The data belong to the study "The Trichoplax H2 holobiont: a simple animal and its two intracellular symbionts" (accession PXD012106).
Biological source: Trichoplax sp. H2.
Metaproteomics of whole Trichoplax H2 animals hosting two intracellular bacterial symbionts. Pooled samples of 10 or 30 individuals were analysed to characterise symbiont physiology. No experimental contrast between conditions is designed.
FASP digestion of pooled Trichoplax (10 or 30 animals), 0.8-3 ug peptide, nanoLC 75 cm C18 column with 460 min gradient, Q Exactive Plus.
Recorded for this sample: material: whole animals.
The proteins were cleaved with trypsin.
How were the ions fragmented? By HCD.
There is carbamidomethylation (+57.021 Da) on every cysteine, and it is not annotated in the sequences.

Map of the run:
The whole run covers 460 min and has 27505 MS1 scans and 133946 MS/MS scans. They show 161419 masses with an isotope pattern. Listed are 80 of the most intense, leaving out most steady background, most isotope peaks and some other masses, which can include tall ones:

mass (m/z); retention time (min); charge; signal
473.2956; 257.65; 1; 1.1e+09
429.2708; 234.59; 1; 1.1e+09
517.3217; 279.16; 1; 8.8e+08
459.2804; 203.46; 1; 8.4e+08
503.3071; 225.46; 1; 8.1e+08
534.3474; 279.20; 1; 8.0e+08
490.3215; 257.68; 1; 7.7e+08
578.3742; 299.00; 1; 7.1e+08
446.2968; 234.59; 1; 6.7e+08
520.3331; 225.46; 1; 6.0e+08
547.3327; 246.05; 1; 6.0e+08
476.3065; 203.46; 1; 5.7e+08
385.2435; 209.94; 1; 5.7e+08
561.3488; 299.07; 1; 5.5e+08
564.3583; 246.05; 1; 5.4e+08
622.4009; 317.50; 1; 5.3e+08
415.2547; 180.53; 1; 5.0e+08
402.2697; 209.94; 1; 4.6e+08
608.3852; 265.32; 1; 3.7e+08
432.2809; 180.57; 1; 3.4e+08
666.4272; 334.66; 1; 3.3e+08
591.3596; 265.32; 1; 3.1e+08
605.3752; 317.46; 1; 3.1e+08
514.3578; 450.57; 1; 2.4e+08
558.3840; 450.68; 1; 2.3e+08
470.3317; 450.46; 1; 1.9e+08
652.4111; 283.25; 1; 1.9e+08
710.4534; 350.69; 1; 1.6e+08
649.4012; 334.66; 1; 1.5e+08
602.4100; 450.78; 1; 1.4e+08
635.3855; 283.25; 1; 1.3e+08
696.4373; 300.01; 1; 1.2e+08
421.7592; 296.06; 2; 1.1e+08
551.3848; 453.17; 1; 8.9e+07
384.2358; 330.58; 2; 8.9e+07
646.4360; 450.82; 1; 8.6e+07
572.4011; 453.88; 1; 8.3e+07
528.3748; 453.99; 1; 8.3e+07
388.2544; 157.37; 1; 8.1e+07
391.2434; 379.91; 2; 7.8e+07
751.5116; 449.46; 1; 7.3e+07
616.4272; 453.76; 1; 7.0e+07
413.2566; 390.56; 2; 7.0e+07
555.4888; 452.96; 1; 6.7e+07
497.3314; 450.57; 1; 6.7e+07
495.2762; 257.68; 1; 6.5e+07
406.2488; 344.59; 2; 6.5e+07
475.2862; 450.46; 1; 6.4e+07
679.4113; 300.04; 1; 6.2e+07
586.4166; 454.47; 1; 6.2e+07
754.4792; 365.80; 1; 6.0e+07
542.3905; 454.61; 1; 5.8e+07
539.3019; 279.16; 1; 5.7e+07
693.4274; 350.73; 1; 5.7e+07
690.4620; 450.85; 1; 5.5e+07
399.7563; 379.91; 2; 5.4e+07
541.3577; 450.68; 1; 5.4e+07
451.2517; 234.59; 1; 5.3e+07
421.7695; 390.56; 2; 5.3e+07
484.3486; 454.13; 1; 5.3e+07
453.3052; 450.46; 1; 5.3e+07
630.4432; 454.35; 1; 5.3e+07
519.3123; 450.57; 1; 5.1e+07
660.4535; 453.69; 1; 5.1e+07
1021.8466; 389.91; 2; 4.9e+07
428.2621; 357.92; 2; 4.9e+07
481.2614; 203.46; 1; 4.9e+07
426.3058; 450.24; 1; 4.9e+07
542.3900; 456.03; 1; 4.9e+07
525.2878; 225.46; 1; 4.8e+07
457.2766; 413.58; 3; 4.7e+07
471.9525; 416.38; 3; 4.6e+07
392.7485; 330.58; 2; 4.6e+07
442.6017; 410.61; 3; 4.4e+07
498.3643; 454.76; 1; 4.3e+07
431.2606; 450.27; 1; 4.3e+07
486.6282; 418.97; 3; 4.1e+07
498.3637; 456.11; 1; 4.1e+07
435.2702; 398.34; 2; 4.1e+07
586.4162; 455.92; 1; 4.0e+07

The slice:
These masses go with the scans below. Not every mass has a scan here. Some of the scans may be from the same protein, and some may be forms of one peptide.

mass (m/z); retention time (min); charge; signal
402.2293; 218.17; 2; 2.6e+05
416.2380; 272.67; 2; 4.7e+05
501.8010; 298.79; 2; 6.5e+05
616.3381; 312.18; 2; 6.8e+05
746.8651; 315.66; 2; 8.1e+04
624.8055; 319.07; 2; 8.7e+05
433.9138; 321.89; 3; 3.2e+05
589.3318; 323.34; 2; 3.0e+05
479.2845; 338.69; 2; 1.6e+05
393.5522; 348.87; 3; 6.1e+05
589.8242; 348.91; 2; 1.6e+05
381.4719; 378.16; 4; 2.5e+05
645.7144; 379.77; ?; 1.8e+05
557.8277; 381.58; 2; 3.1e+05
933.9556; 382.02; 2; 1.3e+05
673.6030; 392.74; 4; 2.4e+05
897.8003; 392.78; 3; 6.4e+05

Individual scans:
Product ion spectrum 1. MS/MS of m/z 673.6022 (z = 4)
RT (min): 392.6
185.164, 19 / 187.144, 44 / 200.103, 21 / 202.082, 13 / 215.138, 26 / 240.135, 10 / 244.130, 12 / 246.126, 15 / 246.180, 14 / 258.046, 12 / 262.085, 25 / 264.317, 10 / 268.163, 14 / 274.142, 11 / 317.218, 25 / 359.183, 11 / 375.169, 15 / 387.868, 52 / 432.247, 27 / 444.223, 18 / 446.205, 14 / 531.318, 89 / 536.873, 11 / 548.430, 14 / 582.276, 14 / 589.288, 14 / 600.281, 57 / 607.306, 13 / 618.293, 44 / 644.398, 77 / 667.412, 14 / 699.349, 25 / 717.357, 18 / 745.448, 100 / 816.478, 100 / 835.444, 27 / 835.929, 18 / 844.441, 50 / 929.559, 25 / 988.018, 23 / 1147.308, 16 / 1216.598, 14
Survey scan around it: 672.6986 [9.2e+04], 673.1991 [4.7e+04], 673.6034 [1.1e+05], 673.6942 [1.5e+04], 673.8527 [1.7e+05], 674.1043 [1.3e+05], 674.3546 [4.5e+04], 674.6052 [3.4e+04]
Fragment annotation: {"246.18": "y2 +VK", "317.22": "y3 +A", "432.25": "y4 +D", "531.32": "y5 +V", "644.40": "y6 +L", "745.45": "y7 +T", "816.48": "y8 +A", "929.56": "y9 +L", "844.44": "y16²⁺", "988.02": "y19²⁺ +TSV", "274.14": "b3 +TAT", "618.29": "b6 +CLA", "717.36": "b7 +V", "835.44": "y16-H2O²⁺", "835.93": "y16-NH3²⁺", "600.28": "b6-H2O", "699.35": "b7-H2O", "187.14": "internal TL-CO", "202.08": "internal NS", "215.14": "internal TL", "244.13": "internal DK", "262.09": "internal TC", "375.17": "internal TCL", "446.21": "internal ATCL"}
Peptide: TATCLAVTSVNSEDKNALATLVDAVK
P(correct): 0.90
Alternatives: none close
From: 60S ribosomal protein L7a (TRIADDRAFT_37190, B3RP05, Trichoplax adhaerens)

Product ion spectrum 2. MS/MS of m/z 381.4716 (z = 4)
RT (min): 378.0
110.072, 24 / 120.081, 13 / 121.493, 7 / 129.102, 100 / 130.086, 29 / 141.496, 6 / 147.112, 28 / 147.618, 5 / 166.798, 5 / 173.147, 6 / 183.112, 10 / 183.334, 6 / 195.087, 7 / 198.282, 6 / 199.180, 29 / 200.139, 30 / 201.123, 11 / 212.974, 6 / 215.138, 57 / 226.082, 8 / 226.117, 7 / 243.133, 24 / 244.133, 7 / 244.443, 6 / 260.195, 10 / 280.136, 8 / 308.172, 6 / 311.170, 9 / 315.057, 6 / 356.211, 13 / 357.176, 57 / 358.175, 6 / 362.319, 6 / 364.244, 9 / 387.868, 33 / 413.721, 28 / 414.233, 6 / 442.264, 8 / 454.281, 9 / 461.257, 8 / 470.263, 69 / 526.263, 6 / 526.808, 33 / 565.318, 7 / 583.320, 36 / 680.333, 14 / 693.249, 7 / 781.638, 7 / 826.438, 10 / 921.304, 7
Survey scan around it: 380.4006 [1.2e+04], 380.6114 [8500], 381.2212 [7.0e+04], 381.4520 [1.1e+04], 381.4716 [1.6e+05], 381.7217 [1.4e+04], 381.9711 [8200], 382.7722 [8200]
Fragment annotation: {"147.11": "y1 +K", "260.20": "y2 +I", "454.28": "y4 +GH", "583.32": "y5 +E", "356.21": "y6²⁺ +K", "826.44": "y7 +D", "413.72": "y7²⁺", "526.81": "y9²⁺ +LL", "243.13": "b2 +LE", "357.18": "b3 +N", "470.26": "b4 +L", "129.10": "y1-H2O", "130.09": "y1-NH3", "461.26": "y8-H2O²⁺", "215.14": "a2", "442.26": "a4", "195.09": "internal GH", "308.17": "internal GHI", "110.07": "Imm-H"}
Peptide: LENLLLDKEGHIK as its M+1 isotope
P(correct): 0.99
Alternatives: none close
From: non-specific serine/threonine protein kinase (TRIADDRAFT_51134, B3SCA2, Trichoplax adhaerens)

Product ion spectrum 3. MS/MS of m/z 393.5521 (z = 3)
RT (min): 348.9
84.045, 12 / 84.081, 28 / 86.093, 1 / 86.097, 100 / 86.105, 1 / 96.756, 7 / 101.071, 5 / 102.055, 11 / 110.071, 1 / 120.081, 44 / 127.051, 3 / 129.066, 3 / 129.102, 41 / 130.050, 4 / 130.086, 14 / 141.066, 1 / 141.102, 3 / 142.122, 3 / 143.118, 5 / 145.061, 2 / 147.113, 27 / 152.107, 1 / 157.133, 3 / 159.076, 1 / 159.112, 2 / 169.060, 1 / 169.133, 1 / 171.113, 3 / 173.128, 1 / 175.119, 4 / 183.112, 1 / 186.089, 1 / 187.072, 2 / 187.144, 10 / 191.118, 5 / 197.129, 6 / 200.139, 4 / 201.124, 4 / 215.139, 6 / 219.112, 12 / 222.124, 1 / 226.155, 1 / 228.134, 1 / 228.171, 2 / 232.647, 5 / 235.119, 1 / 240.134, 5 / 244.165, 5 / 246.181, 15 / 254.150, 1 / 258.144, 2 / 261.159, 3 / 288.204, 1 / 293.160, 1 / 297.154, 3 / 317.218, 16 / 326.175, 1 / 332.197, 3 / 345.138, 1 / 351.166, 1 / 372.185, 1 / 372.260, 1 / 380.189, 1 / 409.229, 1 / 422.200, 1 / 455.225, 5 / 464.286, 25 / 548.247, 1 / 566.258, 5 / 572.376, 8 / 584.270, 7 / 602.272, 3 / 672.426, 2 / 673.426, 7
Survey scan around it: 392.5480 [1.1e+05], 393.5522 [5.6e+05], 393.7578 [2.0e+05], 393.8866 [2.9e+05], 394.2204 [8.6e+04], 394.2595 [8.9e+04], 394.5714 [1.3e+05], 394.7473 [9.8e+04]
Fragment annotation: {"147.11": "y1 +K", "246.18": "y2 +V", "317.22": "y3 +A", "159.11": "y3²⁺", "464.29": "y4 +F", "232.65": "y4²⁺", "258.14": "b2 +EK", "602.27": "b6", "129.10": "y1-H2O", "130.09": "y1-NH3", "228.17": "y2-H2O", "240.13": "b2-H2O", "455.23": "b5-H2O", "584.27": "b6-H2O", "102.06": "a1", "127.05": "internal SG-H2O", "141.07": "internal AS-H2O", "143.12": "internal AV-CO", "145.06": "internal SG", "159.08": "internal AS", "169.06": "internal GE-H2O", "171.11": "internal AV", "187.07": "internal GE", "191.12": "internal FA-CO", "200.14": "internal KA", "219.11": "internal FA", "261.16": "internal IF", "332.20": "internal IFA", "345.14": "internal ASGE", "84.05": "Imm-E-H2O", "84.08": "Imm-K-NH3", "86.10": "Imm-L/I", "120.08": "Imm-F"}
Peptide: EKASGEIFAVK
P(correct): 0.99
Alternatives: none close
From: non-specific serine/threonine protein kinase (TRIADDRAFT_51134, B3SCA2, Trichoplax adhaerens)

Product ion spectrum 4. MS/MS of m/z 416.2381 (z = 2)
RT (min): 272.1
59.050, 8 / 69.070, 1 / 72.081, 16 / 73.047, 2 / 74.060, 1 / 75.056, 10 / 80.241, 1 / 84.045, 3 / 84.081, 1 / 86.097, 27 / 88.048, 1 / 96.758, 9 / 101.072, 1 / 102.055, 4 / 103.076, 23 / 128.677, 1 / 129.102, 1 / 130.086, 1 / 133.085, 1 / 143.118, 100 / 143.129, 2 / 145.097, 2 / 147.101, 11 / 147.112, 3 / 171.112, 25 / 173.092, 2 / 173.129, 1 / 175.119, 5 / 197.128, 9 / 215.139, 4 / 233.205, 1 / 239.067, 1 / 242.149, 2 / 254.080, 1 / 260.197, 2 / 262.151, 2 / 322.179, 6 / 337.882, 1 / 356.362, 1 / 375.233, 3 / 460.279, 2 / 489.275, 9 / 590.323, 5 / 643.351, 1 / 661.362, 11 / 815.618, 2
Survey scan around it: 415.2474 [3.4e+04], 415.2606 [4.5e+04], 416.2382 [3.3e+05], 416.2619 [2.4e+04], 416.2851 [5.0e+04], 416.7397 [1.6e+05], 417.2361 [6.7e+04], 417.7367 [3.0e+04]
Fragment annotation: {"175.12": "y1 +R", "262.15": "y2 +S", "375.23": "y3 +L", "489.28": "y4 +N", "590.32": "y5 +T", "661.36": "y6 +A", "171.11": "b2 +GI", "242.15": "b3 +A", "643.35": "y6-H2O", "322.18": "y6-H2O²⁺", "143.12": "a2", "145.10": "internal AT-CO", "173.09": "internal AT", "74.06": "Imm-T", "86.10": "Imm-L/I"}
Peptide: GIATNLSR
P(correct): 0.99
Alternatives: none close
From: 2,4-dienoyl-CoA reductase (TRIADDRAFT_63390, B3S7E9, Trichoplax adhaerens)

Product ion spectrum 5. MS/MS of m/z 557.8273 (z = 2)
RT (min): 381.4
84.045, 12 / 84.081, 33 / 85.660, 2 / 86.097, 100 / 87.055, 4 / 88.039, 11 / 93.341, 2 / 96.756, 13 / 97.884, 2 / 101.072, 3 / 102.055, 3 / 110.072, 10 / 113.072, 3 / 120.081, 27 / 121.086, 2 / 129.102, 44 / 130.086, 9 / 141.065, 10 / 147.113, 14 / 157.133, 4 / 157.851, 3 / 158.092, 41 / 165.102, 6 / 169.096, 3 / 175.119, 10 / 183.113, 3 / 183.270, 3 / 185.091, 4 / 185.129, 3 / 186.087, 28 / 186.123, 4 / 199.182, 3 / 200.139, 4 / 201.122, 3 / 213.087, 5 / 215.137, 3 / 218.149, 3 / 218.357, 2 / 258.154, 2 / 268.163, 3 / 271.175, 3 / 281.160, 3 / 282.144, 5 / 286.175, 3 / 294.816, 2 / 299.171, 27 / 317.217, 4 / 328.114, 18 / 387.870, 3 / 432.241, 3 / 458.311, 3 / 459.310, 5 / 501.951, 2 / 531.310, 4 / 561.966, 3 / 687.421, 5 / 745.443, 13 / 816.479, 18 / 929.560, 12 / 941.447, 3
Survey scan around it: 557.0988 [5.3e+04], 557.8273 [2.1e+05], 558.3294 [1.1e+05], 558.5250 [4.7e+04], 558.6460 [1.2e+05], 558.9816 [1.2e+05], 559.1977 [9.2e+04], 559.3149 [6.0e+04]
Against scan 1, this peptide measures about 1576.74 Da lighter. The peaks in common include that scan's y3, y4, y5, y7, y8 and y9.
Fragment annotation: {"147.11": "y1 +K", "317.22": "y3 +AV", "432.24": "y4 +D", "531.31": "y5 +V", "745.44": "y7 +TL", "816.48": "y8 +A", "929.56": "y9 +L", "186.09": "b2 +NA", "299.17": "b3 +L", "129.10": "y1-H2O", "130.09": "y1-NH3", "281.16": "b3-H2O", "282.14": "b3-NH3", "87.06": "a1", "158.09": "a2", "271.18": "a3", "157.13": "internal AL-CO", "185.13": "internal AL", "215.14": "internal TL", "268.16": "internal LAT-H2O", "286.18": "internal LAT", "84.08": "Imm-K-NH3", "86.10": "Imm-L/I", "88.04": "Imm-D"}
Peptide: NALATLVDAVK
P(correct): 0.95
Alternatives: none close
From: 60S ribosomal protein L7a (TRIADDRAFT_37190, B3RP05, Trichoplax adhaerens)

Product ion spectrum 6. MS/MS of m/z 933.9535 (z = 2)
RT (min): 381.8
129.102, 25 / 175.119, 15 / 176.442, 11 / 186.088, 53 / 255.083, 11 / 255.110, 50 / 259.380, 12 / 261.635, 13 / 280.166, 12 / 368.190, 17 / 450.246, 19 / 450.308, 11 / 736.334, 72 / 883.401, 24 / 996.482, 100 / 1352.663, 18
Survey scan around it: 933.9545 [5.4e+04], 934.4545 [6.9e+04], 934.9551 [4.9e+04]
Fragment annotation: {"175.12": "y1 +R", "450.25": "y3 +QF", "736.33": "y6 +GND", "883.40": "y7 +F", "996.48": "y8 +L", "1352.66": "y11 +ENI", "186.09": "b2 +NA", "255.11": "b3-H2O", "368.19": "b4-H2O"}
Peptide: NASLEENILFGNDQFR
P(correct): 0.90
Alternatives: none close
From: Uncharacterized protein (TRIADDRAFT_60846, B3S9B5, Trichoplax adhaerens)

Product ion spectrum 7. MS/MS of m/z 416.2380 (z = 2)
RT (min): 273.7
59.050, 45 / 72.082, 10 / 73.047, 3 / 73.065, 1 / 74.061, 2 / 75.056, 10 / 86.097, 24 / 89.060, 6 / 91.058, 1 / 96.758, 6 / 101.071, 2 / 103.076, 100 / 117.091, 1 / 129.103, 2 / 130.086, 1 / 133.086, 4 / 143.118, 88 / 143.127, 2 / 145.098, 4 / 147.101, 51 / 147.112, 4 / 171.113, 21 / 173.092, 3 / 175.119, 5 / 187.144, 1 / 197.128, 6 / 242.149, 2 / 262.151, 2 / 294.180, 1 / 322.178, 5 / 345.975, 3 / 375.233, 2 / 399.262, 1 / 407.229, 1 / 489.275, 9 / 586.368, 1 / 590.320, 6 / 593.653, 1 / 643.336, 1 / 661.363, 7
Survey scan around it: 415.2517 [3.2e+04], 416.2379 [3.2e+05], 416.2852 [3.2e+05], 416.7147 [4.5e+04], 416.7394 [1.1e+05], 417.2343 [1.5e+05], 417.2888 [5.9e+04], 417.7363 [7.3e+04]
The same precursor as scan 4, but 2 min later. Shared peaks include that scan's b2, b3, y1, y2, y3, y4, y5 and y6.
Fragment annotation: {"175.12": "y1 +R", "262.15": "y2 +S", "375.23": "y3 +L", "489.28": "y4 +N", "590.32": "y5 +T", "661.36": "y6 +A", "171.11": "b2 +GI", "242.15": "b3 +A", "322.18": "y6-H2O²⁺", "143.12": "a2", "407.23": "precursor-H2O²⁺", "74.06": "Imm-T", "86.10": "Imm-L/I"}
Peptide: GIATNLSR
P(correct): 0.99
Alternatives: none close
From: 2,4-dienoyl-CoA reductase (TRIADDRAFT_63390, B3S7E9, Trichoplax adhaerens)

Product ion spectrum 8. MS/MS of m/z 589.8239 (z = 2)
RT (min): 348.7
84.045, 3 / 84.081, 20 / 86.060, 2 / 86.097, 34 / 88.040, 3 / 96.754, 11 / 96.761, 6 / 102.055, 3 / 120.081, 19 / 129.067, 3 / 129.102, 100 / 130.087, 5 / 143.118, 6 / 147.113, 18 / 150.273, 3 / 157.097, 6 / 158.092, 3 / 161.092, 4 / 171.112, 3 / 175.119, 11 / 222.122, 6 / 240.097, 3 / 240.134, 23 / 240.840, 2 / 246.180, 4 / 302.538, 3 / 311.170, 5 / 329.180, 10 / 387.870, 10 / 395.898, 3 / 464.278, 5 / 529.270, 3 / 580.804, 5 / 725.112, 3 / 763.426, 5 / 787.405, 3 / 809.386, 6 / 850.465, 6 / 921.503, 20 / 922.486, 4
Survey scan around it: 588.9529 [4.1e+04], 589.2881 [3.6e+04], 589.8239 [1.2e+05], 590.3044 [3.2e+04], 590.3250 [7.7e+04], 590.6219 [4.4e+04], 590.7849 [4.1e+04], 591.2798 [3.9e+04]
Same neutral mass as scan 3, in a different charge state and at about the same time. Shared peaks include that scan's y1, y2 and y4.
Fragment annotation: {"147.11": "y1 +K", "246.18": "y2 +V", "464.28": "y4 +FA", "763.43": "y7 +GEI", "850.47": "y8 +S", "921.50": "y9 +A", "329.18": "b3 +EKA", "129.10": "y1-H2O", "130.09": "y1-NH3", "240.13": "b2-H2O", "311.17": "b3-H2O", "102.06": "a1", "143.12": "internal AV-CO", "171.11": "internal AV", "84.05": "Imm-E-H2O", "84.08": "Imm-K-NH3", "86.10": "Imm-L/I", "120.08": "Imm-F"}
Peptide: EKASGEIFAVK
P(correct): 0.99
Alternatives: none close
From: non-specific serine/threonine protein kinase (TRIADDRAFT_51134, B3SCA2, Trichoplax adhaerens)

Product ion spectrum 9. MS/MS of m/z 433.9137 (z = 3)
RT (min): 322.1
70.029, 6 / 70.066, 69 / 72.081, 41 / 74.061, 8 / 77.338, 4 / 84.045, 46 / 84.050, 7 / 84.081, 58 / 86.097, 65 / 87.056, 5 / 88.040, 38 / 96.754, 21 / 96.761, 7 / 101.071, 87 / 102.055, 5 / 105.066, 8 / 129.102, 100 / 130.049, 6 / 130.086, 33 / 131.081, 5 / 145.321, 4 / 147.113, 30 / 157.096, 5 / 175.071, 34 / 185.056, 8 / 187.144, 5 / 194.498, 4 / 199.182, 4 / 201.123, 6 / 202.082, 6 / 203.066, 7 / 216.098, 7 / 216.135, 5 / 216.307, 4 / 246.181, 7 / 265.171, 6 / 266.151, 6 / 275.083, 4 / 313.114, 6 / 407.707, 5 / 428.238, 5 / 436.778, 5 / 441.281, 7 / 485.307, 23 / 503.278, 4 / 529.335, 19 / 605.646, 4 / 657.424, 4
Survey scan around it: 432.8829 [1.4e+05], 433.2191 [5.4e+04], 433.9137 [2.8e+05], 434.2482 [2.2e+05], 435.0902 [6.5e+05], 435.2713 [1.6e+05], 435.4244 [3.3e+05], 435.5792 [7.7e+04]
Fragment annotation: {"147.11": "y1 +K", "74.06": "y1²⁺", "246.18": "y2 +V", "529.34": "y5 +PSV", "265.17": "y5²⁺", "657.42": "y6 +K", "436.78": "y8²⁺ +SK", "485.31": "y9²⁺ +P", "203.07": "b2 +DS", "129.10": "y1-H2O", "130.09": "y1-NH3", "185.06": "b2-H2O", "313.11": "b3-H2O", "88.04": "a1", "175.07": "a2", "428.24": "precursor-NH3³⁺", "216.10": "internal SQ", "216.14": "internal SK", "441.28": "internal PSKK", "70.07": "Imm-P", "72.08": "Imm-V", "84.05": "Imm-Q-NH3", "84.08": "Imm-K-NH3", "101.07": "Imm-Q"}
Peptide: DSQPSKKPSVVK
P(correct): 0.99
Alternatives: none close
From: 60S ribosomal protein L7a (TRIADDRAFT_37190, B3RP05, Trichoplax adhaerens)

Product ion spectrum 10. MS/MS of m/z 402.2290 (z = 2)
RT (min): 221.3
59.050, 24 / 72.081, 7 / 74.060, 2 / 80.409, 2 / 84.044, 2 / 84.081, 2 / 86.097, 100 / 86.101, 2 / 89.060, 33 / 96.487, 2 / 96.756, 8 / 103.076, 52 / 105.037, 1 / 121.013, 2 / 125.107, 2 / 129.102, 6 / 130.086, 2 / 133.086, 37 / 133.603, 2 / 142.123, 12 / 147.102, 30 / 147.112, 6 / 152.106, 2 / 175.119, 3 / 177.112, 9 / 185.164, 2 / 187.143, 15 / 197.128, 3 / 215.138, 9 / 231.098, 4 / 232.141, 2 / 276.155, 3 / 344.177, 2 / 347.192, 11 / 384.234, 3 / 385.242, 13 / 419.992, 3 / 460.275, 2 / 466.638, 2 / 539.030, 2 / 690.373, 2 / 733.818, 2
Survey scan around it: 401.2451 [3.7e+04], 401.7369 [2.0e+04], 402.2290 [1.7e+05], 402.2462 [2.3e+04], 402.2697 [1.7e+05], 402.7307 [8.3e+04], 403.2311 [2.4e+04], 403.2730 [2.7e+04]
Fragment annotation: {"147.11": "y1 +K", "276.16": "y2 +E", "347.19": "y3 +A", "460.28": "y4 +I", "215.14": "b2 +LT", "344.18": "b3 +E", "129.10": "y1-H2O", "130.09": "y1-NH3", "197.13": "b2-H2O", "187.14": "a2", "74.06": "Imm-T", "84.04": "Imm-E-H2O", "84.08": "Imm-K-NH3", "86.10": "Imm-L/I"}
Peptide: LTEIAEK
P(correct): 0.99
Alternatives: none close
From: 60S ribosomal protein L7a (TRIADDRAFT_37190, B3RP05, Trichoplax adhaerens)

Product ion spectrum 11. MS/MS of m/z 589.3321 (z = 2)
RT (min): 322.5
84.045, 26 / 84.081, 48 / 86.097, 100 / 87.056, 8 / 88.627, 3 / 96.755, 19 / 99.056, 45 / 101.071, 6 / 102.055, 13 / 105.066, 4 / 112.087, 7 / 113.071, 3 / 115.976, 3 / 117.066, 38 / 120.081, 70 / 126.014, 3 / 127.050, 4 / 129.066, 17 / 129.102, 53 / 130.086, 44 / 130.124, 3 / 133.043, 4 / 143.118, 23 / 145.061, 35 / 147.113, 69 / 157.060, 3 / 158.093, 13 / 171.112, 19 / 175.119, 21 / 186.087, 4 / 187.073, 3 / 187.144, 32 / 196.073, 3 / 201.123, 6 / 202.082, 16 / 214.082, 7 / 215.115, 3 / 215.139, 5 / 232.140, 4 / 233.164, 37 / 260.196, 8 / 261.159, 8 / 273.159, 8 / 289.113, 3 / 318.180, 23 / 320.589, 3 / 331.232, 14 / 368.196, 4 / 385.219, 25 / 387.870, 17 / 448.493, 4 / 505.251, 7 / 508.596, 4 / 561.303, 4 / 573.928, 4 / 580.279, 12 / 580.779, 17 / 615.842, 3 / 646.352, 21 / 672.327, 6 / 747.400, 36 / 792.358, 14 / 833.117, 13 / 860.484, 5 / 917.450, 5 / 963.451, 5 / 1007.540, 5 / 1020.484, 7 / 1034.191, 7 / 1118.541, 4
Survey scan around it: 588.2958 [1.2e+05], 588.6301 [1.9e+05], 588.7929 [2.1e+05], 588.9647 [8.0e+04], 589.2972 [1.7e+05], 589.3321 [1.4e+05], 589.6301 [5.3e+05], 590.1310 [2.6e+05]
Fragment annotation: {"147.11": "y1 +K", "747.40": "y9", "860.48": "y10 +I", "1007.54": "y11 +F", "171.11": "b2 +VA", "318.18": "b3 +F", "646.35": "b7", "129.10": "y1-H2O", "130.09": "y1-NH3", "143.12": "a2", "84.08": "Imm-K-NH3", "86.10": "Imm-L/I", "120.08": "Imm-F"}
Peptide: VAFITGGGTGIGK
P(correct): 0.85
Alternatives: none close
From: 2,4-dienoyl-CoA reductase (TRIADDRAFT_63390, B3S7E9, Trichoplax adhaerens)

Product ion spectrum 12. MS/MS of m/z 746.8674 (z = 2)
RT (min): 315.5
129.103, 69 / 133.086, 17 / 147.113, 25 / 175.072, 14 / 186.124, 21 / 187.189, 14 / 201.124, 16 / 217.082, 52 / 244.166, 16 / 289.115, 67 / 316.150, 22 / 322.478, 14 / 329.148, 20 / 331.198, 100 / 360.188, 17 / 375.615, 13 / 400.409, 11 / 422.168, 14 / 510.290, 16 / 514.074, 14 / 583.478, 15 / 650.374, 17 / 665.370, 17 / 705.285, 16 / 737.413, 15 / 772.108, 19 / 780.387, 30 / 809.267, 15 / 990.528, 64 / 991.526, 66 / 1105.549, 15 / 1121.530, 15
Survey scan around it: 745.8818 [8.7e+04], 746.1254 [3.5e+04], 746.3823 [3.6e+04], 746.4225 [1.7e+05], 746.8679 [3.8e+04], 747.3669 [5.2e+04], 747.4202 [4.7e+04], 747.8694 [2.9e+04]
Fragment annotation: {"147.11": "y1 +K", "665.37": "y6", "780.39": "y7 +N[Deamidated]", "990.53": "y9 +PL", "1105.55": "y10 +D", "175.07": "b2 +SS", "289.12": "b3 +N", "129.10": "y1-H2O", "201.12": "y2-NH3", "329.15": "internal NVD", "991.53": "y9 M+1"}
Peptide: SSNVDPLN[Deamidated]NFSVAK
P(correct): 0.85
Alternatives: SSNVDPLNN[Deamidated]FSVAK, 0.10
Positional isomers that this scan does not fully resolve.
From: non-specific serine/threonine protein kinase (TRIADDRAFT_51134, B3SCA2, Trichoplax adhaerens)

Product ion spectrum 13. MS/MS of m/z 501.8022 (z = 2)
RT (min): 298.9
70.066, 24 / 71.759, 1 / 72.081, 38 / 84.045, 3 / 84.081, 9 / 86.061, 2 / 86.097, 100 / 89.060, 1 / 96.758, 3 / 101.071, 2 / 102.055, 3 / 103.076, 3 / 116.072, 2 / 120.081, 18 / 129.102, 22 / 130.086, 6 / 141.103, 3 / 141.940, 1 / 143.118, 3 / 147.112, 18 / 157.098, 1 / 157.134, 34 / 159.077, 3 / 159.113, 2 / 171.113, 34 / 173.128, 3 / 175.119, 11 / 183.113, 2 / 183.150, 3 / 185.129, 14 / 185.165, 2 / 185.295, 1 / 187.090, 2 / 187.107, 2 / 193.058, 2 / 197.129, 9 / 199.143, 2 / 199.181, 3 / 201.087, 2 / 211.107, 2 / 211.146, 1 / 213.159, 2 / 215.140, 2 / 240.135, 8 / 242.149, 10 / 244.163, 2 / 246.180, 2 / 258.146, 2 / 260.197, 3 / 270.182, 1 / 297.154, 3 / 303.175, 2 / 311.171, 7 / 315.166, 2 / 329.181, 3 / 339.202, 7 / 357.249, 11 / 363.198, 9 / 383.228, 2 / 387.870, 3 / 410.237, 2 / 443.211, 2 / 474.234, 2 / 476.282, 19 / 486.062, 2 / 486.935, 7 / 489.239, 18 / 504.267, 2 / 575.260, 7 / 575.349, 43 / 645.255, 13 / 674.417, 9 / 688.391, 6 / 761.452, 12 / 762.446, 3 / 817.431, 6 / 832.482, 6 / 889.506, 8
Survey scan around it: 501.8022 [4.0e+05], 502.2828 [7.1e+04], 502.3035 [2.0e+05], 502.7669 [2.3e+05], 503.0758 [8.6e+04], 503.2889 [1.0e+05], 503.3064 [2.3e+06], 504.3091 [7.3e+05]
Fragment annotation: {"175.12": "y1 +R", "363.20": "y3 +TS", "476.28": "y4 +I", "575.35": "y5 +V", "674.42": "y6 +V", "761.45": "y7 +S", "832.48": "y8 +A", "889.51": "y9 +G", "171.11": "b2 +LG", "242.15": "b3 +A", "329.18": "b4 +S", "311.17": "b4-H2O", "410.24": "b5-H2O", "143.12": "a2", "159.08": "internal AS", "159.11": "internal SV-CO", "185.17": "internal VI-CO", "187.11": "internal SV", "197.13": "internal IT-H2O", "199.14": "internal VV", "213.16": "internal VI", "215.14": "internal IT", "240.14": "internal ASV-H2O", "258.15": "internal ASV", "315.17": "internal GASV", "72.08": "Imm-V", "86.10": "Imm-L/I"}
Peptide: LGASVVITSR
P(correct): 0.99
Alternatives: none close
From: 2,4-dienoyl-CoA reductase (TRIADDRAFT_63390, B3S7E9, Trichoplax adhaerens)

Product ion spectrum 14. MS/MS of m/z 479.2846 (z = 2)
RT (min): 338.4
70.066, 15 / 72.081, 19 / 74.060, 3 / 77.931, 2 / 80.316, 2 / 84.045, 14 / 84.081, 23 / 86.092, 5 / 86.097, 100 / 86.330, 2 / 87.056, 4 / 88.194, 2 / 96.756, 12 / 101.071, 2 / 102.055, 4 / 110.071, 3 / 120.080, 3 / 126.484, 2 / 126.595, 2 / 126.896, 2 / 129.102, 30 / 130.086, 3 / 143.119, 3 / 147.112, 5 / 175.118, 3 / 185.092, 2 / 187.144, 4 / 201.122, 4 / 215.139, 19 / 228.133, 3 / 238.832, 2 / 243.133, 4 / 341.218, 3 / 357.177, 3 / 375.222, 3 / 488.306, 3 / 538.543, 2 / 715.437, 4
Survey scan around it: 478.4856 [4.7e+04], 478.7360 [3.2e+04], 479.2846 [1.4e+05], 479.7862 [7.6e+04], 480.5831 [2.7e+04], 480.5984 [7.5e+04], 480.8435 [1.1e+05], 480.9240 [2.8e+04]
Fragment annotation: {"147.11": "y1 +K", "375.22": "y3 +LD", "488.31": "y4 +L", "715.44": "y6 +NL", "243.13": "b2 +LE", "357.18": "b3 +N", "129.10": "y1-H2O", "130.09": "y1-NH3", "215.14": "a2", "228.13": "internal NL", "341.22": "internal NLL", "84.05": "Imm-E-H2O", "84.08": "Imm-K-NH3", "86.10": "Imm-L/I", "87.06": "Imm-N", "102.06": "Imm-E"}
Peptide: LENLLLDK
P(correct): 0.98
Alternatives: none close
From: non-specific serine/threonine protein kinase (TRIADDRAFT_51134, B3SCA2, Trichoplax adhaerens)

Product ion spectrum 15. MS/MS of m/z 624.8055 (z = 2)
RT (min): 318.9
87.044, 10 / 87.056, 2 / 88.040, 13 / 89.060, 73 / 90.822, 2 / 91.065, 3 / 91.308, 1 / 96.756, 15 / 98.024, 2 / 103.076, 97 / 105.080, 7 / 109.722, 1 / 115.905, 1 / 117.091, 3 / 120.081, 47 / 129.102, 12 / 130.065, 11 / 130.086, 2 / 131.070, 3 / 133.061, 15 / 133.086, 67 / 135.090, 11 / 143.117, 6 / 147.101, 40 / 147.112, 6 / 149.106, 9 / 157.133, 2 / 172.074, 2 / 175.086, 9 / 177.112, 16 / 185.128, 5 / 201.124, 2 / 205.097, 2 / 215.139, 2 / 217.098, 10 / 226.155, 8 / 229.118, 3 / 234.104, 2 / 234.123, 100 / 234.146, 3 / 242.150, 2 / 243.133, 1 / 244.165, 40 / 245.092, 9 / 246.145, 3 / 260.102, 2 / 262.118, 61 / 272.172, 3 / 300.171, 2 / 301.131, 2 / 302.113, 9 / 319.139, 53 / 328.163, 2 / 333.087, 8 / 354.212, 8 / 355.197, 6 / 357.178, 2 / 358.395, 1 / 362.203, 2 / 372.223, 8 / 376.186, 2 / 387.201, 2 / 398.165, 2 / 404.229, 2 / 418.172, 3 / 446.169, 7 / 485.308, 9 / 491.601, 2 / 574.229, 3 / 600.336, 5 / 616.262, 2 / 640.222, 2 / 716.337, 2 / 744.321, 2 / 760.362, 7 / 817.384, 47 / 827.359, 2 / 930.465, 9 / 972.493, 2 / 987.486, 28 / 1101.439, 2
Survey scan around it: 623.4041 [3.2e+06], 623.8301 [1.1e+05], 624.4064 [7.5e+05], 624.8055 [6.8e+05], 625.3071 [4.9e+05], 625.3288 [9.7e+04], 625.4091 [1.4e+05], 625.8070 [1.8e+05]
Fragment annotation: {"147.11": "y1 +K", "244.17": "y2 +P", "372.22": "y3 +Q", "485.31": "y4 +I", "600.34": "y5 +D", "760.36": "y6 +C", "817.38": "y7 +G", "930.47": "y8 +I", "987.49": "y9 +G", "262.12": "b2 +NF", "319.14": "b3 +G", "129.10": "y1-H2O", "130.09": "y1-NH3", "226.16": "y2-H2O", "354.21": "y3-H2O", "355.20": "y3-NH3", "245.09": "b2-NH3", "301.13": "b3-H2O", "302.11": "b3-NH3", "87.06": "a1", "234.12": "a2", "201.12": "internal DI-CO", "205.10": "internal FG", "229.12": "internal DI", "242.15": "internal IQ", "333.09": "internal GCD", "357.18": "internal DIQ", "446.17": "internal IGCD", "88.04": "Imm-D", "120.08": "Imm-F"}
Peptide: NFGIGCDIQPK
P(correct): 0.99
Alternatives: none close
From: 60S ribosomal protein L7a (TRIADDRAFT_37190, B3RP05, Trichoplax adhaerens)

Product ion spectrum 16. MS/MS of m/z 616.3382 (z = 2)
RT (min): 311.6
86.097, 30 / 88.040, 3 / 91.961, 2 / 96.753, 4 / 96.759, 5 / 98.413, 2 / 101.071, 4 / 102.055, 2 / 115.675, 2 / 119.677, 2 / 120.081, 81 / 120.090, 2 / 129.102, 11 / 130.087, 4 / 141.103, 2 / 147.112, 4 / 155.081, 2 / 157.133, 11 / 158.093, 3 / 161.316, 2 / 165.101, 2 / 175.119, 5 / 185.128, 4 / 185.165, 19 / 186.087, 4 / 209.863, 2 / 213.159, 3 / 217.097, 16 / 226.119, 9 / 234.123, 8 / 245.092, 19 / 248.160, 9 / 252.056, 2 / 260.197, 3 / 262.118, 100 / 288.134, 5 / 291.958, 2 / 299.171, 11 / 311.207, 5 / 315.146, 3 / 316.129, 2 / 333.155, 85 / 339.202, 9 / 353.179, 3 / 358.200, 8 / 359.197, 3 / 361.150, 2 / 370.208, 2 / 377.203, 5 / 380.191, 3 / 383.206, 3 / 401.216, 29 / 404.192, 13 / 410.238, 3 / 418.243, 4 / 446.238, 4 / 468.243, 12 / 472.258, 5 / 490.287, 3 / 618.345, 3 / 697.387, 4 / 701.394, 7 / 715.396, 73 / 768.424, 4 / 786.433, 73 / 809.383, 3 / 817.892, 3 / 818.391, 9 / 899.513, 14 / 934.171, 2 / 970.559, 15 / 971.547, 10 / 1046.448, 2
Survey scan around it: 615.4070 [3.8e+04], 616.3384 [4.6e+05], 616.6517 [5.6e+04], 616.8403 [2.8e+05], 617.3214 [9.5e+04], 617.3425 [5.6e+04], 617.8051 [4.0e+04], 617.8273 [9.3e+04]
Fragment annotation: {"147.11": "y1 +K", "248.16": "y2 +T", "377.20": "y3 +E", "490.29": "y4 +I", "618.35": "y6 +GA", "715.40": "y7 +P", "358.20": "y7²⁺", "786.43": "y8 +A", "899.51": "y9 +I", "970.56": "y10 +A", "262.12": "b2 +FN", "333.16": "b3 +A", "446.24": "b4 +I", "129.10": "y1-H2O", "130.09": "y1-NH3", "359.20": "y3-H2O", "697.39": "y7-H2O", "768.42": "y8-H2O", "245.09": "b2-NH3", "315.15": "b3-H2O", "316.13": "b3-NH3", "234.12": "a2", "418.24": "a4", "155.08": "internal PG", "157.13": "internal AI-CO", "158.09": "internal NA-CO", "185.13": "internal AI", "186.09": "internal NA", "226.12": "internal APG", "299.17": "internal NAI", "339.20": "internal IAPG", "370.21": "internal NAIA", "468.24": "internal PGAIE", "86.10": "Imm-L/I", "102.06": "Imm-E", "120.08": "Imm-F"}
Peptide: FNAIAPGAIETK
P(correct): 0.99
Alternatives: none close
From: 2,4-dienoyl-CoA reductase (TRIADDRAFT_63390, B3S7E9, Trichoplax adhaerens)

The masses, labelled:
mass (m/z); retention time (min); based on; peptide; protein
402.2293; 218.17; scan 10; LTEIAEK; 60S ribosomal protein L7a (B3RP05)
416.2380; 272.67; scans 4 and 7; GIATNLSR; 2,4-dienoyl-CoA reductase (B3S7E9)
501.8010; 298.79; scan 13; LGASVVITSR; 2,4-dienoyl-CoA reductase (B3S7E9)
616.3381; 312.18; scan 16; FNAIAPGAIETK; 2,4-dienoyl-CoA reductase (B3S7E9)
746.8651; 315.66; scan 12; SSNVDPLN[Deamidated]NFSVAK (site uncertain); non-specific serine/threonine protein kinase (B3SCA2)
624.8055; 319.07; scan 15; NFGIGCDIQPK; 60S ribosomal protein L7a (B3RP05)
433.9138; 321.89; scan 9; DSQPSKKPSVVK; 60S ribosomal protein L7a (B3RP05)
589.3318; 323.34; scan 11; VAFITGGGTGIGK; 2,4-dienoyl-CoA reductase (B3S7E9)
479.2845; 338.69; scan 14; LENLLLDK; non-specific serine/threonine protein kinase (B3SCA2)
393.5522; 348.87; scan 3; EKASGEIFAVK; non-specific serine/threonine protein kinase (B3SCA2)
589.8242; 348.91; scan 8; EKASGEIFAVK; non-specific serine/threonine protein kinase (B3SCA2)
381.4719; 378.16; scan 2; LENLLLDKEGHIK as its M+1 isotope; non-specific serine/threonine protein kinase (B3SCA2)
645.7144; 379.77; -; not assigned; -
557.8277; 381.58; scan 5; NALATLVDAVK; 60S ribosomal protein L7a (B3RP05)
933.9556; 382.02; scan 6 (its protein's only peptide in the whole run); NASLEENILFGNDQFR; Uncharacterized protein (B3S9B5) (rests on one peptide)
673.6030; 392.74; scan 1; TATCLAVTSVNSEDKNALATLVDAVK; 60S ribosomal protein L7a (B3RP05)
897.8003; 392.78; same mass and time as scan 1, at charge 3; TATCLAVTSVNSEDKNALATLVDAVK; 60S ribosomal protein L7a (B3RP05)

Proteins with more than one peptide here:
- Scans 1, 5, 9, 10 and 15: 5 peptides of 60S ribosomal protein L7a (TRIADDRAFT_37190, B3RP05, Trichoplax adhaerens). These scans cover residues 37-47, 113-119, 125-136 and 197-222 of its 265 residues.
- Scans 2, 3, 8, 12 and 14: 4 peptides of non-specific serine/threonine protein kinase (TRIADDRAFT_51134, B3SCA2, Trichoplax adhaerens). These scans cover residues 41-54, 176-186 and 283-295 of its 489 residues.
- Scans 4, 7, 11, 13 and 16: 4 peptides of 2,4-dienoyl-CoA reductase (TRIADDRAFT_63390, B3S7E9, Trichoplax adhaerens). These scans cover residues 11-41 and 180-191 of its 280 residues.